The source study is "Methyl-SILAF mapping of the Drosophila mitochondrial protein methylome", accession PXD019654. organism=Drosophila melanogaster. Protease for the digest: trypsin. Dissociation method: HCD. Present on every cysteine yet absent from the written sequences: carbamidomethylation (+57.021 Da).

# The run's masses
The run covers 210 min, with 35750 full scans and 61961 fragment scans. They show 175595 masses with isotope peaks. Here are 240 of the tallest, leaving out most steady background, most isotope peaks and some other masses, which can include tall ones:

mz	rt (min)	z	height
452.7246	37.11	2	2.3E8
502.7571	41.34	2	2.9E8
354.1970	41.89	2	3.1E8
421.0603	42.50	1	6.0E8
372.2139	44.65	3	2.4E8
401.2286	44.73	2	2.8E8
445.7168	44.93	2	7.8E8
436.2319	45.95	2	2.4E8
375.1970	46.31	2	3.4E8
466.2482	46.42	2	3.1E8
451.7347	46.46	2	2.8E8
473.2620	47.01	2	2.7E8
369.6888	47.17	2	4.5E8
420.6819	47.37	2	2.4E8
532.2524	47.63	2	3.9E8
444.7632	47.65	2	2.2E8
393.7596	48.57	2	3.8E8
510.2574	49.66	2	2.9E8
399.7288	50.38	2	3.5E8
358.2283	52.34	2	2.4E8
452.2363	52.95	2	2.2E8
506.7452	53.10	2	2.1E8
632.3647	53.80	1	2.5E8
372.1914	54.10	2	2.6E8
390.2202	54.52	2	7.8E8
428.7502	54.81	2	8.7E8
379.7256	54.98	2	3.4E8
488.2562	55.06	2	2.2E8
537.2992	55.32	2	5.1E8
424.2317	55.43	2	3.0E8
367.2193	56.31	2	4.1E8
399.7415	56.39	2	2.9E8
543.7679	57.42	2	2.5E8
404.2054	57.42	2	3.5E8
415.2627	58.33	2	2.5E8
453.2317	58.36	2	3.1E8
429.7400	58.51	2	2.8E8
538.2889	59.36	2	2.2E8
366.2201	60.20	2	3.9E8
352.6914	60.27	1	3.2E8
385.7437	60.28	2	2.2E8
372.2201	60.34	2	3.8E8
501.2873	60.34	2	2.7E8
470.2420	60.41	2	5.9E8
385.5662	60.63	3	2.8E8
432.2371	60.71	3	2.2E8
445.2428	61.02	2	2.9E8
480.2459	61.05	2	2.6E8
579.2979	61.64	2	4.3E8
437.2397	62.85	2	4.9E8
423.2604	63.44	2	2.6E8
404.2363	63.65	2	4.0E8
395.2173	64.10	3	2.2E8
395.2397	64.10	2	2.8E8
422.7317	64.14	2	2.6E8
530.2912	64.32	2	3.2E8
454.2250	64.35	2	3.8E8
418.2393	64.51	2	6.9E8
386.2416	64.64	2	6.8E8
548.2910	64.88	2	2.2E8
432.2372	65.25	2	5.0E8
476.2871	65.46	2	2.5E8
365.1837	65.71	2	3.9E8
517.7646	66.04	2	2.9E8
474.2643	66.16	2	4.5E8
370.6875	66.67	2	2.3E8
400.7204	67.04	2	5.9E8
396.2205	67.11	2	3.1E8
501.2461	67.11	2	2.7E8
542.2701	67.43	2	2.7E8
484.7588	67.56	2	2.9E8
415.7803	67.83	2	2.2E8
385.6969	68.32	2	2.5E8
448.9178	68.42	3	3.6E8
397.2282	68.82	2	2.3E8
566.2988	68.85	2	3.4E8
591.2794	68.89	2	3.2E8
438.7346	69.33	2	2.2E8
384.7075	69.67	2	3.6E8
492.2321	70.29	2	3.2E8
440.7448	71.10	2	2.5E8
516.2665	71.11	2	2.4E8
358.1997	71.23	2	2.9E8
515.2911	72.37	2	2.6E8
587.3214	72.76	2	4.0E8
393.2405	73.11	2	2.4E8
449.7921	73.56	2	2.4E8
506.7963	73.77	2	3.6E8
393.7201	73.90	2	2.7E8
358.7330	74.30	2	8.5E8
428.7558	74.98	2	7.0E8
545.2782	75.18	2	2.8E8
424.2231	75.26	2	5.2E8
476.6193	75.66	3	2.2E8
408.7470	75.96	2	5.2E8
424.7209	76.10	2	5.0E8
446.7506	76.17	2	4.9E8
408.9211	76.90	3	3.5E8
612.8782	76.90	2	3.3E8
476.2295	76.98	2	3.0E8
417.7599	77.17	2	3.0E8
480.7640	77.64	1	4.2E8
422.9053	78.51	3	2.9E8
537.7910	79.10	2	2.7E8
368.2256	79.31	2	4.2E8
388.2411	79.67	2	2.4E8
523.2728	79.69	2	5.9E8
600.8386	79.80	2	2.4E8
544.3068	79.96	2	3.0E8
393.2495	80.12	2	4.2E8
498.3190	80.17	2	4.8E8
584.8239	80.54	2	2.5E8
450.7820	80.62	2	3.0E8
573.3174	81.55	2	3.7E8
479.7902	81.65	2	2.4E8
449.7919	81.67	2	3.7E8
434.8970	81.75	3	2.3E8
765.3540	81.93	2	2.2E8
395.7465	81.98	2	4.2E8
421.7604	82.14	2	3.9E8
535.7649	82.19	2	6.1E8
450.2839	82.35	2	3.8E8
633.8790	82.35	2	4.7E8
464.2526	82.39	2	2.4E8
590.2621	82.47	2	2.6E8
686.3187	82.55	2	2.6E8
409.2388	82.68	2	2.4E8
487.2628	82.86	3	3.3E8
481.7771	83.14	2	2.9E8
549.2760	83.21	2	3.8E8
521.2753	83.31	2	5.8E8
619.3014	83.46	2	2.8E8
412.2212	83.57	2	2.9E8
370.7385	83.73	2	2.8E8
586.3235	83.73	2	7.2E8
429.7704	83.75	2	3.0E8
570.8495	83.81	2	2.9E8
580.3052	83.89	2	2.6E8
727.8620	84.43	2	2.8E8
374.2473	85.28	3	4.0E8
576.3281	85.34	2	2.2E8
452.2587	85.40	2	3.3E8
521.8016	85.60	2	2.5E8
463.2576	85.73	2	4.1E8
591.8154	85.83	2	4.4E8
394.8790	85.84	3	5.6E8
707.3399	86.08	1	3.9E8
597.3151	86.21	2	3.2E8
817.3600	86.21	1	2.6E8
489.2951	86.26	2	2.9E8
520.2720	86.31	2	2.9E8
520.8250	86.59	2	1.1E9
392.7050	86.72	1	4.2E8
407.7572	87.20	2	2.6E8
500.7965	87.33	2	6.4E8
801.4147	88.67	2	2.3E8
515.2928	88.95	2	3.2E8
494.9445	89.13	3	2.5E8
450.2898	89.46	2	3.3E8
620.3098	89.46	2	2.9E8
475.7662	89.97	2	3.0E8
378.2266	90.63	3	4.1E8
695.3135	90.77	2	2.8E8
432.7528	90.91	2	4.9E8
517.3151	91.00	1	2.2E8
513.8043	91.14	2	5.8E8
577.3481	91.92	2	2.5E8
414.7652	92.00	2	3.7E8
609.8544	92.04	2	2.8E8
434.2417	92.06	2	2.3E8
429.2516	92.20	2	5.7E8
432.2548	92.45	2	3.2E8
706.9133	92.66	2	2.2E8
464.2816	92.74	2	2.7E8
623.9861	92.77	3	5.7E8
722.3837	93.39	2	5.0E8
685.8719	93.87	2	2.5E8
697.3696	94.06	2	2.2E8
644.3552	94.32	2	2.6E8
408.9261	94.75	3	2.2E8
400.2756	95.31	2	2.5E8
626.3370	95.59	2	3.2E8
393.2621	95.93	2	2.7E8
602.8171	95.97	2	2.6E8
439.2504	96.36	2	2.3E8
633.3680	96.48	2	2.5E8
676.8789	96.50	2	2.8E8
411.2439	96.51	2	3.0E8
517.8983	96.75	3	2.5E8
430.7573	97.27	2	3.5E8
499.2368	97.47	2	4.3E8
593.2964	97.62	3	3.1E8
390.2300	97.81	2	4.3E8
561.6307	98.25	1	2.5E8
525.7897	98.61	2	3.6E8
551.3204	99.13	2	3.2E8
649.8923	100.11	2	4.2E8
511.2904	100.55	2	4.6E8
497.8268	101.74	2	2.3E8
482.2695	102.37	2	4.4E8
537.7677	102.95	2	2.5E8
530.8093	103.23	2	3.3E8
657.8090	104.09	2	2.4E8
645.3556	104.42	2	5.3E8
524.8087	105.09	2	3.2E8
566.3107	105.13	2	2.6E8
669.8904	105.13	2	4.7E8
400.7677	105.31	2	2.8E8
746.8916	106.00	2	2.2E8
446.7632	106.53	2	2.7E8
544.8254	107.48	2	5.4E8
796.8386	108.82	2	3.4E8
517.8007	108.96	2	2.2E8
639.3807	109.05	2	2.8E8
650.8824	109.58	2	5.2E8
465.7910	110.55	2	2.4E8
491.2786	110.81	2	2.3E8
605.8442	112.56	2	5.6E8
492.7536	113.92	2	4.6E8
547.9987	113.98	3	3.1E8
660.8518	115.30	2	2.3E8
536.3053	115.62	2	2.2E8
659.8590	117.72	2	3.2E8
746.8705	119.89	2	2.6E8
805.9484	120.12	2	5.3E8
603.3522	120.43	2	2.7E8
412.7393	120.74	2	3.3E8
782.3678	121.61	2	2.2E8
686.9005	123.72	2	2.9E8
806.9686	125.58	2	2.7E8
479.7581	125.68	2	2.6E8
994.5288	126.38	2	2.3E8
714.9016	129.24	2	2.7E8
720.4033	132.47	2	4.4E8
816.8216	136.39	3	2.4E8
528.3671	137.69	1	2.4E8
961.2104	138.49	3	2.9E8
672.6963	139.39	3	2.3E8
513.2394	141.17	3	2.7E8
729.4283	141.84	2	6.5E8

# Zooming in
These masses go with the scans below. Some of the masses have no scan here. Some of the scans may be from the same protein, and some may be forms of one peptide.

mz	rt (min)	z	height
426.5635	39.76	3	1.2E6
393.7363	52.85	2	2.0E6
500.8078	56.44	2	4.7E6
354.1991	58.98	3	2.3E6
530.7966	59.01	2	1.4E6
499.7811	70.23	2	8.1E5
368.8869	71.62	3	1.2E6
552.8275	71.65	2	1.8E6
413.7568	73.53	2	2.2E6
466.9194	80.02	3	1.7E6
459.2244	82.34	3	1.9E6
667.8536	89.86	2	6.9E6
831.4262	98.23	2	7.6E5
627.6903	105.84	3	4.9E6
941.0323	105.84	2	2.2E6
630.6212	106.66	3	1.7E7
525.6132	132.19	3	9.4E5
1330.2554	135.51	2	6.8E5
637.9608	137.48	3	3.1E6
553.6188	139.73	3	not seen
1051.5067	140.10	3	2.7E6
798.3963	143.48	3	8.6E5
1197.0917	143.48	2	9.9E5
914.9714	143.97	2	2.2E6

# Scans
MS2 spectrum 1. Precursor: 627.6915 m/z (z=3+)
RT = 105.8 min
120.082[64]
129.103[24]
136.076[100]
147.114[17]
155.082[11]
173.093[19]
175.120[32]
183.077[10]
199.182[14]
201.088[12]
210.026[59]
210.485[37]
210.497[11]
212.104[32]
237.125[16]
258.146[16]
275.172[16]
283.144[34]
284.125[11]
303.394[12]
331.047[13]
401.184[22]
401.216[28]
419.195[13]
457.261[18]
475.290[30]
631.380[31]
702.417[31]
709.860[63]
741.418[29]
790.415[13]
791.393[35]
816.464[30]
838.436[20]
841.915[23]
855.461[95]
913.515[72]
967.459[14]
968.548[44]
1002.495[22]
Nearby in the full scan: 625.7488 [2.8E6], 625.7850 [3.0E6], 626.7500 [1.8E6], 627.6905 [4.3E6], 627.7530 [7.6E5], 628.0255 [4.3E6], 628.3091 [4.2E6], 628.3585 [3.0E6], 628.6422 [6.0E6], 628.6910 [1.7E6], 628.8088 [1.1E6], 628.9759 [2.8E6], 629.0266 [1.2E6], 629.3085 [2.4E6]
Proposed peptide: KGLVDDLNLPNAGVTVQK, 99%
Source protein: Thioredoxin reductase 1, mitochondrial (Trxr1, P91938)
Peak identities: y1-H2O 129.103; y1 147.114; y2-NH3 258.146; y2 275.172; int. PNA 283.144; y9 2+ 457.261; y4 475.290; y6 631.380; y7 702.417; b7 741.418; y8 816.464; b8-NH3 838.436; b8 855.461; y9 913.515; b9 968.548

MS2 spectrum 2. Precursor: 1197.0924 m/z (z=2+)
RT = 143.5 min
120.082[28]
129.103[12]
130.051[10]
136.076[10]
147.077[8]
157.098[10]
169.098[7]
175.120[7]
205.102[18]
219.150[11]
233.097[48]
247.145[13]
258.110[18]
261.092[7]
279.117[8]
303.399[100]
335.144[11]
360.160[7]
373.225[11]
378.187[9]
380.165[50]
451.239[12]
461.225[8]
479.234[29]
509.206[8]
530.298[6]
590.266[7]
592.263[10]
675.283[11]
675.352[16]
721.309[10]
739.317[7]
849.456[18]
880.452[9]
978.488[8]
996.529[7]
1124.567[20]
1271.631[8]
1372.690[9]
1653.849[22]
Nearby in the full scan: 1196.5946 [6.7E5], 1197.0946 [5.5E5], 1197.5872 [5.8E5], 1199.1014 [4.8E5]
Proposed peptide: TMFVMEPAITFPFKFTDIEQ via the M+1 peak, 90%
Source protein: Probable cytochrome P450 12d1 proximal, mitochondrial (Cyp12d1-p, P82712)
Peak identities: immonium F 120.082; y1-NH3 130.051; y1 147.077; int. PA 169.098; a2 205.102; int. FV-CO 219.150; b2 233.097; int. FV 247.145; y2-H2O 258.110; int. ME 261.092; int. MF 279.117; int. VME 360.160; int. PFK 373.225; int. MFV 378.187; b3 380.165; a4 451.239; b4-H2O 461.225; b4 479.234; int. PAITF 530.298; b5-H2O 592.263; b6-H2O 721.309; b6 739.317; y7 880.452; y9 1124.567; y10 1271.631; y11 1372.690; y14 1653.849

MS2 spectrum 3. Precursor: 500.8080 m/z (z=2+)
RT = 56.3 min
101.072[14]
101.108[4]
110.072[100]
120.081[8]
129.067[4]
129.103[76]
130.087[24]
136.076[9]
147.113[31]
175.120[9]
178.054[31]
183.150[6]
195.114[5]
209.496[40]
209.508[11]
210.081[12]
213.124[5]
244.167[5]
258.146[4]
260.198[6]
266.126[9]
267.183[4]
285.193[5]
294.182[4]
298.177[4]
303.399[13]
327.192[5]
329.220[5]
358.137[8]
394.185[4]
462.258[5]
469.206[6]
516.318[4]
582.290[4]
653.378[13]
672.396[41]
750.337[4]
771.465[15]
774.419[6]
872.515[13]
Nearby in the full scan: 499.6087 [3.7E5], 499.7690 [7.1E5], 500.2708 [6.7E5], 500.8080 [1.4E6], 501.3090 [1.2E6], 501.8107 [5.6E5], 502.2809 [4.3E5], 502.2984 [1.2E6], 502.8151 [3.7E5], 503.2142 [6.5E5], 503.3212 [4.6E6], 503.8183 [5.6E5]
Proposed peptide: KTVPLSVEK, 99%
Source protein: Thioredoxin reductase 1, mitochondrial (Trxr1, P91938)
Peak identities: a1 101.108; y1-H2O 129.103; y1-NH3 130.087; y1 147.113; b2-NH3 213.124; y2-H2O 258.146; int. TVP 298.177; b3 329.220; y4 462.258; y6 672.396; y7 771.465; y8 872.515

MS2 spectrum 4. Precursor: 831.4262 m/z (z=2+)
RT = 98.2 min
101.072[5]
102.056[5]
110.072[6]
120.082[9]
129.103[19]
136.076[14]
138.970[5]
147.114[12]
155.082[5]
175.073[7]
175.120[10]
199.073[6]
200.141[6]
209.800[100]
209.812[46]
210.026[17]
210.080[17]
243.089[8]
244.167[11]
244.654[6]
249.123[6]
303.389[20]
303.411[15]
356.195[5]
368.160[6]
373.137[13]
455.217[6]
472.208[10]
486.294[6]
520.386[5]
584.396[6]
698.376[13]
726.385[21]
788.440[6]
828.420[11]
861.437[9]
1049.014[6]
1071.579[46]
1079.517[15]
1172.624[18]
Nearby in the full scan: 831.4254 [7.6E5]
Proposed peptide: SSESVTPIYPDELPK, 90%
Source protein: Dimethyladenosine transferase 2, mitochondrial (mtTFB2, Q9VH38)
Peak identities: immonium E 102.056; y1-H2O 129.103; immonium Y 136.076; y1 147.114; b2 175.073; y2 244.167; b4-H2O 373.137; int. PDEL 455.217; b5-H2O 472.208; y4 486.294; y6 698.376; y7 861.437; y9 1071.579; y10 1172.624

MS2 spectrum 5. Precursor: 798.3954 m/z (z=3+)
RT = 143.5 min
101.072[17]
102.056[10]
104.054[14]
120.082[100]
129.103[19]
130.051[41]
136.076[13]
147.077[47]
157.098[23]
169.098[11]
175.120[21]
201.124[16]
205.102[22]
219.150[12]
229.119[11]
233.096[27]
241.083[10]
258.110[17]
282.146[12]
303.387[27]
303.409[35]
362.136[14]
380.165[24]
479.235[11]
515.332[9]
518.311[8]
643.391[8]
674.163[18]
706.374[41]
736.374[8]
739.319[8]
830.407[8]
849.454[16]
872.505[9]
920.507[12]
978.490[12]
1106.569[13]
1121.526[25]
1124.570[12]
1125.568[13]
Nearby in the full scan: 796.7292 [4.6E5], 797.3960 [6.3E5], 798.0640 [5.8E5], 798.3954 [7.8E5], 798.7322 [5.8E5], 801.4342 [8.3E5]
Proposed peptide: TMFVMEPAITFPFKFTDIEQ via the M+1 peak, 90%
Source protein: Probable cytochrome P450 12d1 proximal, mitochondrial (Cyp12d1-p, P82712)
Peak identities: immonium Q 101.072; immonium E 102.056; immonium M 104.054; immonium F 120.082; y1-NH3 130.051; y1 147.077; int. PA 169.098; int. DI-CO 201.124; a2 205.102; int. DI 229.119; b2 233.096; y2-H2O 258.110; b3 380.165; b4 479.235; int. PFKFTD 736.374; b6 739.319; y9-H2O 1106.569; y9 1124.570; y9 M+1 1125.568

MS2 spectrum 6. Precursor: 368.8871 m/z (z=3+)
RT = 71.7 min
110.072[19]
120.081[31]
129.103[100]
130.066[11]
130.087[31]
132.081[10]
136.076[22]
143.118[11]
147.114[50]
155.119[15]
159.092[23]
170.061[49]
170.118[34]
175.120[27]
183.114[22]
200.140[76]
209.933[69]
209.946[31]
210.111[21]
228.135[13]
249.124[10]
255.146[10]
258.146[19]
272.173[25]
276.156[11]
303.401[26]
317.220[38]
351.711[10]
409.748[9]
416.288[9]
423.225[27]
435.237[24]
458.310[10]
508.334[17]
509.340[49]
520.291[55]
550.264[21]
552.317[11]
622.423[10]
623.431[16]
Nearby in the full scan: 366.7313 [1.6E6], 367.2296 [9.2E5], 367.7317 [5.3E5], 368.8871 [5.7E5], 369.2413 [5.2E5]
Proposed peptide: KVVNQLFEK, 90%
Source protein: Large ribosomal subunit protein eL8 (RpL7A, P46223)
Peak identities: immonium F 120.081; y1-H2O 129.103; y2-NH3 2+ 130.066; y1-NH3 130.087; y1 147.114; b3-H2O 2+ 155.119; y2-H2O 258.146; y2 276.156; y3 423.225; b5-NH3 552.317

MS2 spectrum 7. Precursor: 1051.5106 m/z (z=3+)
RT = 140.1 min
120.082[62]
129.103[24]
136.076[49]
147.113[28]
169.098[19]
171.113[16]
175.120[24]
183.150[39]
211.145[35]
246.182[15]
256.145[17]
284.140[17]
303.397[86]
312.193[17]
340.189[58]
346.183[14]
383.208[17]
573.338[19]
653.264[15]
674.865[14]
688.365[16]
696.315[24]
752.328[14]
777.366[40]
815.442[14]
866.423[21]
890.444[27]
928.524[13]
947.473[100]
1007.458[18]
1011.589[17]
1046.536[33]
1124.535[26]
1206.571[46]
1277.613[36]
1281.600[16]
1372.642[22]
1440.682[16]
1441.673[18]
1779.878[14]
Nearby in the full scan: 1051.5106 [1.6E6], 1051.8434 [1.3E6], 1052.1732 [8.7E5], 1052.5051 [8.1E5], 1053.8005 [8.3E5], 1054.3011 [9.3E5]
Proposed peptide: MDYKDVATTVFTPLEYACVGLSEEDAVK via the M+1 peak, 90%
Source protein: Thioredoxin reductase 1, mitochondrial (Trxr1, P91938)
Peak identities: immonium F 120.082; y1-H2O 129.103; immonium Y 136.076; y1 147.113; int. VA 171.113; int. PL-CO 183.150; int. PL 211.145; y2 246.182; int. TPL 312.193; int. PLE 340.189; b5 653.264; b6 752.328; y7 777.366; y8 890.444; y9 947.473; b9-H2O 1007.458; y10 1046.536; b10 1124.535; y11 1206.571; y12 1277.613; b12 1372.642; y13 1440.682; y16 1779.878

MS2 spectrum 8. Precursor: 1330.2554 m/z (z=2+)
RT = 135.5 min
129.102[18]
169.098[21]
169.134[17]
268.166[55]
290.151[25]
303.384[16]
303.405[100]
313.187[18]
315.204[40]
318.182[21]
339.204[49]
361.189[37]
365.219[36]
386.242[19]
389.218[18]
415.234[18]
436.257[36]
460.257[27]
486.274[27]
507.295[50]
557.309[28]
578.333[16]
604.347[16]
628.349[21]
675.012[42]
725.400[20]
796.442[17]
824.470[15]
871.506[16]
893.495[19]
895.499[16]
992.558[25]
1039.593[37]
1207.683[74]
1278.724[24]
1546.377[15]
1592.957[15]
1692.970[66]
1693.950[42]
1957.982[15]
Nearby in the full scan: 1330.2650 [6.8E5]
Proposed peptide: VAFAAPAPVAAPLGFAPAPAPVAFAAPAK via the M+1 peak, 99%
Source protein: RE26528p (BcDNA:RE26528, Q8SWS3)
Peak identities: y1-H2O 129.102; int. APV 268.166; int. AFA 290.151; y3 315.204; b3 318.182; int. APVA 339.204; int. AFAA 361.189; int. PAPV 365.219; y4 386.242; b4 389.218; int. PLGF 415.234; int. PAPVA 436.257; b5 460.257; int. PLGFA 486.274; int. PAPVAA 507.295; b6 557.309; y6 604.347; b7 628.349; b8 725.400; b9 824.470; y9 871.506; b10 895.499; y11 1039.593; y13 1207.683; y14 1278.724

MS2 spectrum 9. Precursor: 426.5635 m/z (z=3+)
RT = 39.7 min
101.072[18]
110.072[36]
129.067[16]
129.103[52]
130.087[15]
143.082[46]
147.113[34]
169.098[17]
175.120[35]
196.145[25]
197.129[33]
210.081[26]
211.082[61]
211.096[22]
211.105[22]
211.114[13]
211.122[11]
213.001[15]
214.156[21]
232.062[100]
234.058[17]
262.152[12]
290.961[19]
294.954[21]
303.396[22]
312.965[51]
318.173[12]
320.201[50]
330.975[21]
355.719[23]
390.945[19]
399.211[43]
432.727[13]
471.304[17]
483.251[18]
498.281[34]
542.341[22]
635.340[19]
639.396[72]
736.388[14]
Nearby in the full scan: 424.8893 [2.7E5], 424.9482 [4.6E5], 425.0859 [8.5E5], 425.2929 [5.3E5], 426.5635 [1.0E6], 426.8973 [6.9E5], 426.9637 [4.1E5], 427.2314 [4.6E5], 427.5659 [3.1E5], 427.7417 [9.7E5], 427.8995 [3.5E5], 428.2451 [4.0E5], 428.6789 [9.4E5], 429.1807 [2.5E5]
Proposed peptide: QLATGATHVHSR, 99%
Source protein: Ferritin light chain (Fer2LCH, Q9VA83)
Peak identities: a1 101.072; immonium H 110.072; y1 175.120; a2 214.156; y2 262.152; y5 2+ 318.173; y3 399.211; y8 2+ 432.727; y9 2+ 483.251; y4 498.281; y5 635.340; y6 736.388

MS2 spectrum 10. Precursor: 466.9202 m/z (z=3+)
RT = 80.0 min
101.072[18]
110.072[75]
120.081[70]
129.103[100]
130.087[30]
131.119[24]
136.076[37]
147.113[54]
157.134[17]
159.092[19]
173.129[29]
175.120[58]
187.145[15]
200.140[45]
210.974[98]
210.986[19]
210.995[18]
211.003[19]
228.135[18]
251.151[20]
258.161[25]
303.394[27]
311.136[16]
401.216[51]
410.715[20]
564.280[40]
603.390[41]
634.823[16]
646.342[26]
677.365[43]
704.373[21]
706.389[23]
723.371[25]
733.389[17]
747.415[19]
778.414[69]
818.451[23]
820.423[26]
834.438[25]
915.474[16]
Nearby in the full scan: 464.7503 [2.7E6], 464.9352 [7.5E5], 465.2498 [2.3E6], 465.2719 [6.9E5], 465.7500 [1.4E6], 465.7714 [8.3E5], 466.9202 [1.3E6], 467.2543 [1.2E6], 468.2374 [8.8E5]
Proposed peptide: IQELHTLYPER, 99%
Source protein: Dimethyladenosine transferase 2, mitochondrial (mtTFB2, Q9VH38)
Peak identities: immonium Q 101.072; immonium H 110.072; immonium Y 136.076; y1 175.120; y3 401.216; y4 564.280; y10-NH3 2+ 634.823; y5 677.365; b6-H2O 704.373; y6 778.414; b7-NH3 818.451; y7 915.474

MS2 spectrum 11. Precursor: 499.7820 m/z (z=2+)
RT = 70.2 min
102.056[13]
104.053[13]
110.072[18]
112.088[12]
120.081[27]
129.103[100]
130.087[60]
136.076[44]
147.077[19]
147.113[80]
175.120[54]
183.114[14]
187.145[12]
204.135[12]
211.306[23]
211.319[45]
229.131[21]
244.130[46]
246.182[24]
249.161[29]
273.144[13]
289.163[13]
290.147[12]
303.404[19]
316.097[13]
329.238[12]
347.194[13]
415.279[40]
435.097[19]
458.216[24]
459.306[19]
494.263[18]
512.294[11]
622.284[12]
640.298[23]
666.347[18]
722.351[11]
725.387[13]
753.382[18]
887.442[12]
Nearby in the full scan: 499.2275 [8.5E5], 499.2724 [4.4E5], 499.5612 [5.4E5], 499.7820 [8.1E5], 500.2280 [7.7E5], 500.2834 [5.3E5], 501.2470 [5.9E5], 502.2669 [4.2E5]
Proposed peptide: [-17.0265]-QDDGKLLVK, 99%
Source protein: Thioredoxin reductase 1, mitochondrial (Trxr1, P91938)
Peak identities: y1-H2O 129.103; y1-NH3 130.087; y1 147.113; y2 246.182; y6 2+ 329.238; b6-H2O 622.284; b6 640.298; a7 725.387; b7 753.382

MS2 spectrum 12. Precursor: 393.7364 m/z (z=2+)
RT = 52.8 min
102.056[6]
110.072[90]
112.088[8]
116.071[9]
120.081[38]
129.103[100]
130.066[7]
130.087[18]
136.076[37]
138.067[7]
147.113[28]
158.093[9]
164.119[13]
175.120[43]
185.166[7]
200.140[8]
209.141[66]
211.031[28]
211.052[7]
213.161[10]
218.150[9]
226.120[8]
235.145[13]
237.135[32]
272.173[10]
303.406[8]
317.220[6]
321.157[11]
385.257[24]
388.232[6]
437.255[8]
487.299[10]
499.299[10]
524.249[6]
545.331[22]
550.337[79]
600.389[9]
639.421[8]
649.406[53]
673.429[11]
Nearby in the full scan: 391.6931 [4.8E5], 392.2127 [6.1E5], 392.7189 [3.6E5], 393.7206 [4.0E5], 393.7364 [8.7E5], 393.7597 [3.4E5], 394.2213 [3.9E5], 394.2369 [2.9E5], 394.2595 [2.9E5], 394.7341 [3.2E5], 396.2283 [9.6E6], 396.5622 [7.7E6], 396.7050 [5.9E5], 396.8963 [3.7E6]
Proposed peptide: no confident match

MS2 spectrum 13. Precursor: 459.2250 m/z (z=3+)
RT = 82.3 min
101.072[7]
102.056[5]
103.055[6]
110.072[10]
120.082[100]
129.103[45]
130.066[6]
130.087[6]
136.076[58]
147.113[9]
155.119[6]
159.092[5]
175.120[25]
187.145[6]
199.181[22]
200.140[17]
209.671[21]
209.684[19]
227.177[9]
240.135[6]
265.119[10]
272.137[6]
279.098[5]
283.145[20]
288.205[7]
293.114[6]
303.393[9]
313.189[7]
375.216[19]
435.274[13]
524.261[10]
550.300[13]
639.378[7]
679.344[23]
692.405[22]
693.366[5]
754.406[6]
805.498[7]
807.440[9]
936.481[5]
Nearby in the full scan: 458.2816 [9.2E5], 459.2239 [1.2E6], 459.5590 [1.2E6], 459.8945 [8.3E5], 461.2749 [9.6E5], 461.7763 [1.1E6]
Proposed peptide: FYEEKEDFIR, 99%
Source protein: COA8 family protein CG14806, mitochondrial (coa8, Q9W549)
Peak identities: immonium E 102.056; immonium F 120.082; immonium Y 136.076; y1 175.120; int. YE-CO 265.119; a2 283.145; y2 288.205; int. YE 293.114; y3 435.274; y8-H2O 2+ 524.261; y4 550.300; y5 679.344; y6 807.440; y7 936.481

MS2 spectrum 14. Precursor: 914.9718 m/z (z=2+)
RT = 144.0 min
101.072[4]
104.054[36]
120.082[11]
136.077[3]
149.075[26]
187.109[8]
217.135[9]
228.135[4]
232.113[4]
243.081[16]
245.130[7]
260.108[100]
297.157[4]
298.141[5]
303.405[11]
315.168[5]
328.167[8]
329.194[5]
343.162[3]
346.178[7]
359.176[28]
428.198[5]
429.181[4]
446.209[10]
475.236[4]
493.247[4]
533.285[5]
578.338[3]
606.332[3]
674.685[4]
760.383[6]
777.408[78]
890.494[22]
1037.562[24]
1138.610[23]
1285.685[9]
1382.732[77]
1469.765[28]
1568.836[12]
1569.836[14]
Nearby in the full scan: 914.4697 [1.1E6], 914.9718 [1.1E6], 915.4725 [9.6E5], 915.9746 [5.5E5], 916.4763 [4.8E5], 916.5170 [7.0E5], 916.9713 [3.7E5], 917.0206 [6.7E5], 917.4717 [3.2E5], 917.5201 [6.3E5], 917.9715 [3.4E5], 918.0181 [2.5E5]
Proposed peptide: MQVSPFTFLPFGFGPR via the M+1 peak, 99%
Source protein: Probable cytochrome P450 12d1 proximal, mitochondrial (Cyp12d1-p, P82712) (or a close relative)
Peak identities: immonium Q 101.072; immonium M 104.054; immonium F 120.082; int. VS 187.109; int. PF-CO 217.135; int. QV 228.135; a2 232.113; b2-NH3 243.081; int. PF 245.130; b2 260.108; int. QVS-H2O 297.157; int. QVS 315.168; int. PFT-H2O 328.167; y3 329.194; int. PFT 346.178; b3 359.176; b4-H2O 428.198; b4-NH3 429.181; b4 446.209; int. PFTF 493.247; y5 533.285; int. PFTFL 606.332; y7-NH3 760.383; y7 777.408; y8 890.494; y9 1037.562; y10 1138.610; y11 1285.685; y12 1382.732; y13 1469.765; y14 1568.836; y14 M+1 1569.836

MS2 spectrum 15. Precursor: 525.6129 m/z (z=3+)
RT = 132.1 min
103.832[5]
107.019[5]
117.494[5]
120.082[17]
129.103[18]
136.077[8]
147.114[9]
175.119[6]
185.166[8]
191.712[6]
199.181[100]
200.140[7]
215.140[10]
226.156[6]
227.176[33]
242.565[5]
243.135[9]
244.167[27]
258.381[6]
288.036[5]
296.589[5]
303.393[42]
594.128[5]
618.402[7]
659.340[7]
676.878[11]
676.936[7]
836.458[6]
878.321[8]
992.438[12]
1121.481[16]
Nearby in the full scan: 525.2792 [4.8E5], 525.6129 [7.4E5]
Proposed peptide: IILLESMDHFMPK via the M+1 peak, 99%
Source protein: Dimethyladenosine transferase 2, mitochondrial (mtTFB2, Q9VH38)
Peak identities: immonium F 120.082; y1-H2O 129.103; y1 147.114; a2 199.181; int. LE-CO 215.140; y2-H2O 226.156; b2 227.176; int. LE 243.135; y2 244.167; y5 659.340; y8 992.438; y9 1121.481

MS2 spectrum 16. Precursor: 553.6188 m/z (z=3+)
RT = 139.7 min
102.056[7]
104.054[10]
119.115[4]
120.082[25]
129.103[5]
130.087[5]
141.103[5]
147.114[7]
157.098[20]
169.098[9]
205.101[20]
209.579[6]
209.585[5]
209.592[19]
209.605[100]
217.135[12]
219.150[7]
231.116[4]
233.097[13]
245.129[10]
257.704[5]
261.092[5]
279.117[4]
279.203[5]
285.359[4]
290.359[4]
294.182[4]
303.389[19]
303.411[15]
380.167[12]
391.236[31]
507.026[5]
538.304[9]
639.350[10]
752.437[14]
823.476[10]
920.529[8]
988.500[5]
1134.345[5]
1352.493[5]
Proposed peptide: TMFVMEPAITFPFK, 99%
Source protein: Probable cytochrome P450 12d1 proximal, mitochondrial (Cyp12d1-p, P82712)
Peak identities: immonium E 102.056; immonium M 104.054; immonium F 120.082; y1-H2O 129.103; y1-NH3 130.087; y1 147.114; a2 205.101; b2 233.097; y2 294.182; b3 380.167; y3 391.236; y4 538.304; y5 639.350; y6 752.437; y7 823.476; y8 920.529

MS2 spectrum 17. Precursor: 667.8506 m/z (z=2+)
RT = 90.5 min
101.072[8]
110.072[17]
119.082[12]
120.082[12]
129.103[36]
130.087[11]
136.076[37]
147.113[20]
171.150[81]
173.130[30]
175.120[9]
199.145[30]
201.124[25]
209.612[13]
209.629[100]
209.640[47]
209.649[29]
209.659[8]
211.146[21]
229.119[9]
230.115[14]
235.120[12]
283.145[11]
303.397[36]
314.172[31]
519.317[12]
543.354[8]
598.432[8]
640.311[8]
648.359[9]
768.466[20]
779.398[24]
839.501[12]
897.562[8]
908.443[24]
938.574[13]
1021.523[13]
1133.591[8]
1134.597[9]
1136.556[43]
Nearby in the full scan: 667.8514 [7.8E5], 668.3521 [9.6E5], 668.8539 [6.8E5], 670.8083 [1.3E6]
Proposed peptide: VVDLEMETTVAK, 99%
Source protein: Probable cytochrome P450 12d1 proximal, mitochondrial (Cyp12d1-p, P82712) (or a close relative)
Peak identities: y1-H2O 129.103; y1-NH3 130.087; y1 147.113; a2 171.150; b2 199.145; y2-NH3 201.124; b3 314.172; y5 519.317; y6 648.359; y7 779.398; y8 908.443; y9 1021.523; y10 1136.556

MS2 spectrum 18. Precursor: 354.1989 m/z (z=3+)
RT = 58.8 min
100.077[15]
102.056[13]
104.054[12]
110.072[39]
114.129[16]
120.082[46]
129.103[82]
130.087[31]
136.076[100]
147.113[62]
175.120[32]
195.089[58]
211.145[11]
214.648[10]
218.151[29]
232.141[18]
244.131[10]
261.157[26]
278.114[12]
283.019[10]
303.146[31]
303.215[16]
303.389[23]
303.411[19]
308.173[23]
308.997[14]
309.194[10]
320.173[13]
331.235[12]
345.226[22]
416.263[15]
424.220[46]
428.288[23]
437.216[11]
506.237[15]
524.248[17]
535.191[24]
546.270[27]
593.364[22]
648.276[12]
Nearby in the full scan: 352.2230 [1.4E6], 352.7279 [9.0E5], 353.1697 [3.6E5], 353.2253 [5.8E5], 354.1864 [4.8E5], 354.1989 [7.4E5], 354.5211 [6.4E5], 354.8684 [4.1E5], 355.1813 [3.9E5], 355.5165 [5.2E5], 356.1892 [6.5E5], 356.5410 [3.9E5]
Proposed peptide: YRPESPLAK, 99%
Source protein: Large ribosomal subunit protein eL8 (RpL7A, P46223)
Peak identities: immonium E 102.056; y1-H2O 129.103; y1-NH3 130.087; immonium Y 136.076; y1 147.113; y4 2+ 214.648; y2 218.151; b2-NH3 303.146; b2 320.173; y3 331.235; y4 428.288; b4 546.270

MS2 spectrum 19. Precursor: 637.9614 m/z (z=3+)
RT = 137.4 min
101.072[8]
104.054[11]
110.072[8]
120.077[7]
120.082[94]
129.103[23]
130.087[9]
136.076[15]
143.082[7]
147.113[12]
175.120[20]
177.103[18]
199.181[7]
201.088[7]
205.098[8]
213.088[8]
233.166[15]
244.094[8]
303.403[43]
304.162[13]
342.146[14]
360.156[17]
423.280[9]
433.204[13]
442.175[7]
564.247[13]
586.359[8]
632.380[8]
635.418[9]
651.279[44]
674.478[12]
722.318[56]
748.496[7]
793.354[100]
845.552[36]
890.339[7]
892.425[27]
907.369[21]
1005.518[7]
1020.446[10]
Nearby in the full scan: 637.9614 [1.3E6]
Proposed peptide: GFDQQMAELVAASMEER, 99%
Source protein: Thioredoxin reductase 1, mitochondrial (Trxr1, P91938)
Peak identities: immonium Q 101.072; immonium M 104.054; immonium F 120.082; int. AA 143.082; y1 175.120; a2 177.103; int. AE 201.088; b2 205.098; int. DQ 244.094; y2 304.162; y3 433.204; y4 564.247; y5 651.279; y6 722.318; y7 793.354; b8-NH3 890.339; y8 892.425; b8 907.369; y9 1005.518; b9 1020.446

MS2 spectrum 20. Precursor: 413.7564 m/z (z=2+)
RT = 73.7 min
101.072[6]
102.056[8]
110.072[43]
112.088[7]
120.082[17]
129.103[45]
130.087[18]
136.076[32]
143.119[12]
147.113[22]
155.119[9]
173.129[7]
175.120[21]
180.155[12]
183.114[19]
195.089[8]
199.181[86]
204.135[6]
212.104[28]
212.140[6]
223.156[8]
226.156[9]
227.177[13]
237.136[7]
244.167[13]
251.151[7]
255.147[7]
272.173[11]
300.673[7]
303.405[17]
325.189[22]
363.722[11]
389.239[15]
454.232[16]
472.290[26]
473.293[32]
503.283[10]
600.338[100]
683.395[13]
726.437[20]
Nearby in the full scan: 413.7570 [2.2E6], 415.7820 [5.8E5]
Proposed peptide: IIPNLEK, 95%
Source protein: Dimethyladenosine transferase 2, mitochondrial (mtTFB2, Q9VH38)
Peak identities: immonium E 102.056; y1-H2O 129.103; y1-NH3 130.087; y1 147.113; a2 199.181; b2 227.177; y5 2+ 300.673; int. IPN 325.189; y3 389.239; int. PNLE 454.232; y4 503.283; y5 600.338

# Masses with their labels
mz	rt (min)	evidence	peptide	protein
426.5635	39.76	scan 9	QLATGATHVHSR	Fer2LCH
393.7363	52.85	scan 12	unlabelled	-
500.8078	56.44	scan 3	KTVPLSVEK	Trxr1
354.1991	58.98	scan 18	YRPESPLAK	RpL7A
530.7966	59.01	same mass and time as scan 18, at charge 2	YRPESPLAK	RpL7A
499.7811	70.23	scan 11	[-17.0265]-QDDGKLLVK	Trxr1
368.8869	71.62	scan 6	KVVNQLFEK	RpL7A
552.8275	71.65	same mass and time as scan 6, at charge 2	KVVNQLFEK	RpL7A
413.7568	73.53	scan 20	IIPNLEK	mtTFB2
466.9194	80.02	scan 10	IQELHTLYPER	mtTFB2
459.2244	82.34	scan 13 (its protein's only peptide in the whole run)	FYEEKEDFIR	coa8 (rests on one peptide)
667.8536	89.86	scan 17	VVDLEMETTVAK	Cyp12d1-p (or a close relative)
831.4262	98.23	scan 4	SSESVTPIYPDELPK	mtTFB2
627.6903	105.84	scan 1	KGLVDDLNLPNAGVTVQK	Trxr1
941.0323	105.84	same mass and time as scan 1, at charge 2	KGLVDDLNLPNAGVTVQK	Trxr1
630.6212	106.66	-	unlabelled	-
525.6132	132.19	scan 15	IILLESMDHFMPK via the M+1 peak	mtTFB2
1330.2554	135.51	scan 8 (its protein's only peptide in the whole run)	VAFAAPAPVAAPLGFAPAPAPVAFAAPAK via the M+1 peak	RE26528p (Q8SWS3) (rests on one peptide)
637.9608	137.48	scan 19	GFDQQMAELVAASMEER	Trxr1
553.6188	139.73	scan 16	TMFVMEPAITFPFK	Cyp12d1-p
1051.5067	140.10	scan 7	MDYKDVATTVFTPLEYACVGLSEEDAVK via the M+1 peak	Trxr1
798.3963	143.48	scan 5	TMFVMEPAITFPFKFTDIEQ via the M+1 peak	Cyp12d1-p
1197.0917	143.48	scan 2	TMFVMEPAITFPFKFTDIEQ via the M+1 peak	Cyp12d1-p
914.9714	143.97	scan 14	MQVSPFTFLPFGFGPR via the M+1 peak	Cyp12d1-p (or a close relative)

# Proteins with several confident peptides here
- Scans 1, 3, 7, 11 and 19: 5 peptides of Thioredoxin reductase 1, mitochondrial (Trxr1, P91938). These scans cover residues 329-345, 352-369, 393-410 and 462-489 of its 596 residues.
- Scans 2, 5, 14, 16 and 17: 4 peptides of Probable cytochrome P450 12d1 proximal, mitochondrial (Cyp12d1-p, P82712). These scans cover residues 450-465, 472-483 and 502-521 of its 521 residues. 2 of the peptides could also come from a close relative.
- Scans 4, 10, 15 and 20: 4 peptides of Dimethyladenosine transferase 2, mitochondrial (mtTFB2, Q9VH38). These scans cover residues 95-118, 306-312 and 327-341 of its 452 residues.
- Scans 6 and 18: 2 peptides of Large ribosomal subunit protein eL8 (RpL7A, P46223). These scans cover residues 31-39 and 107-115 of its 271 residues.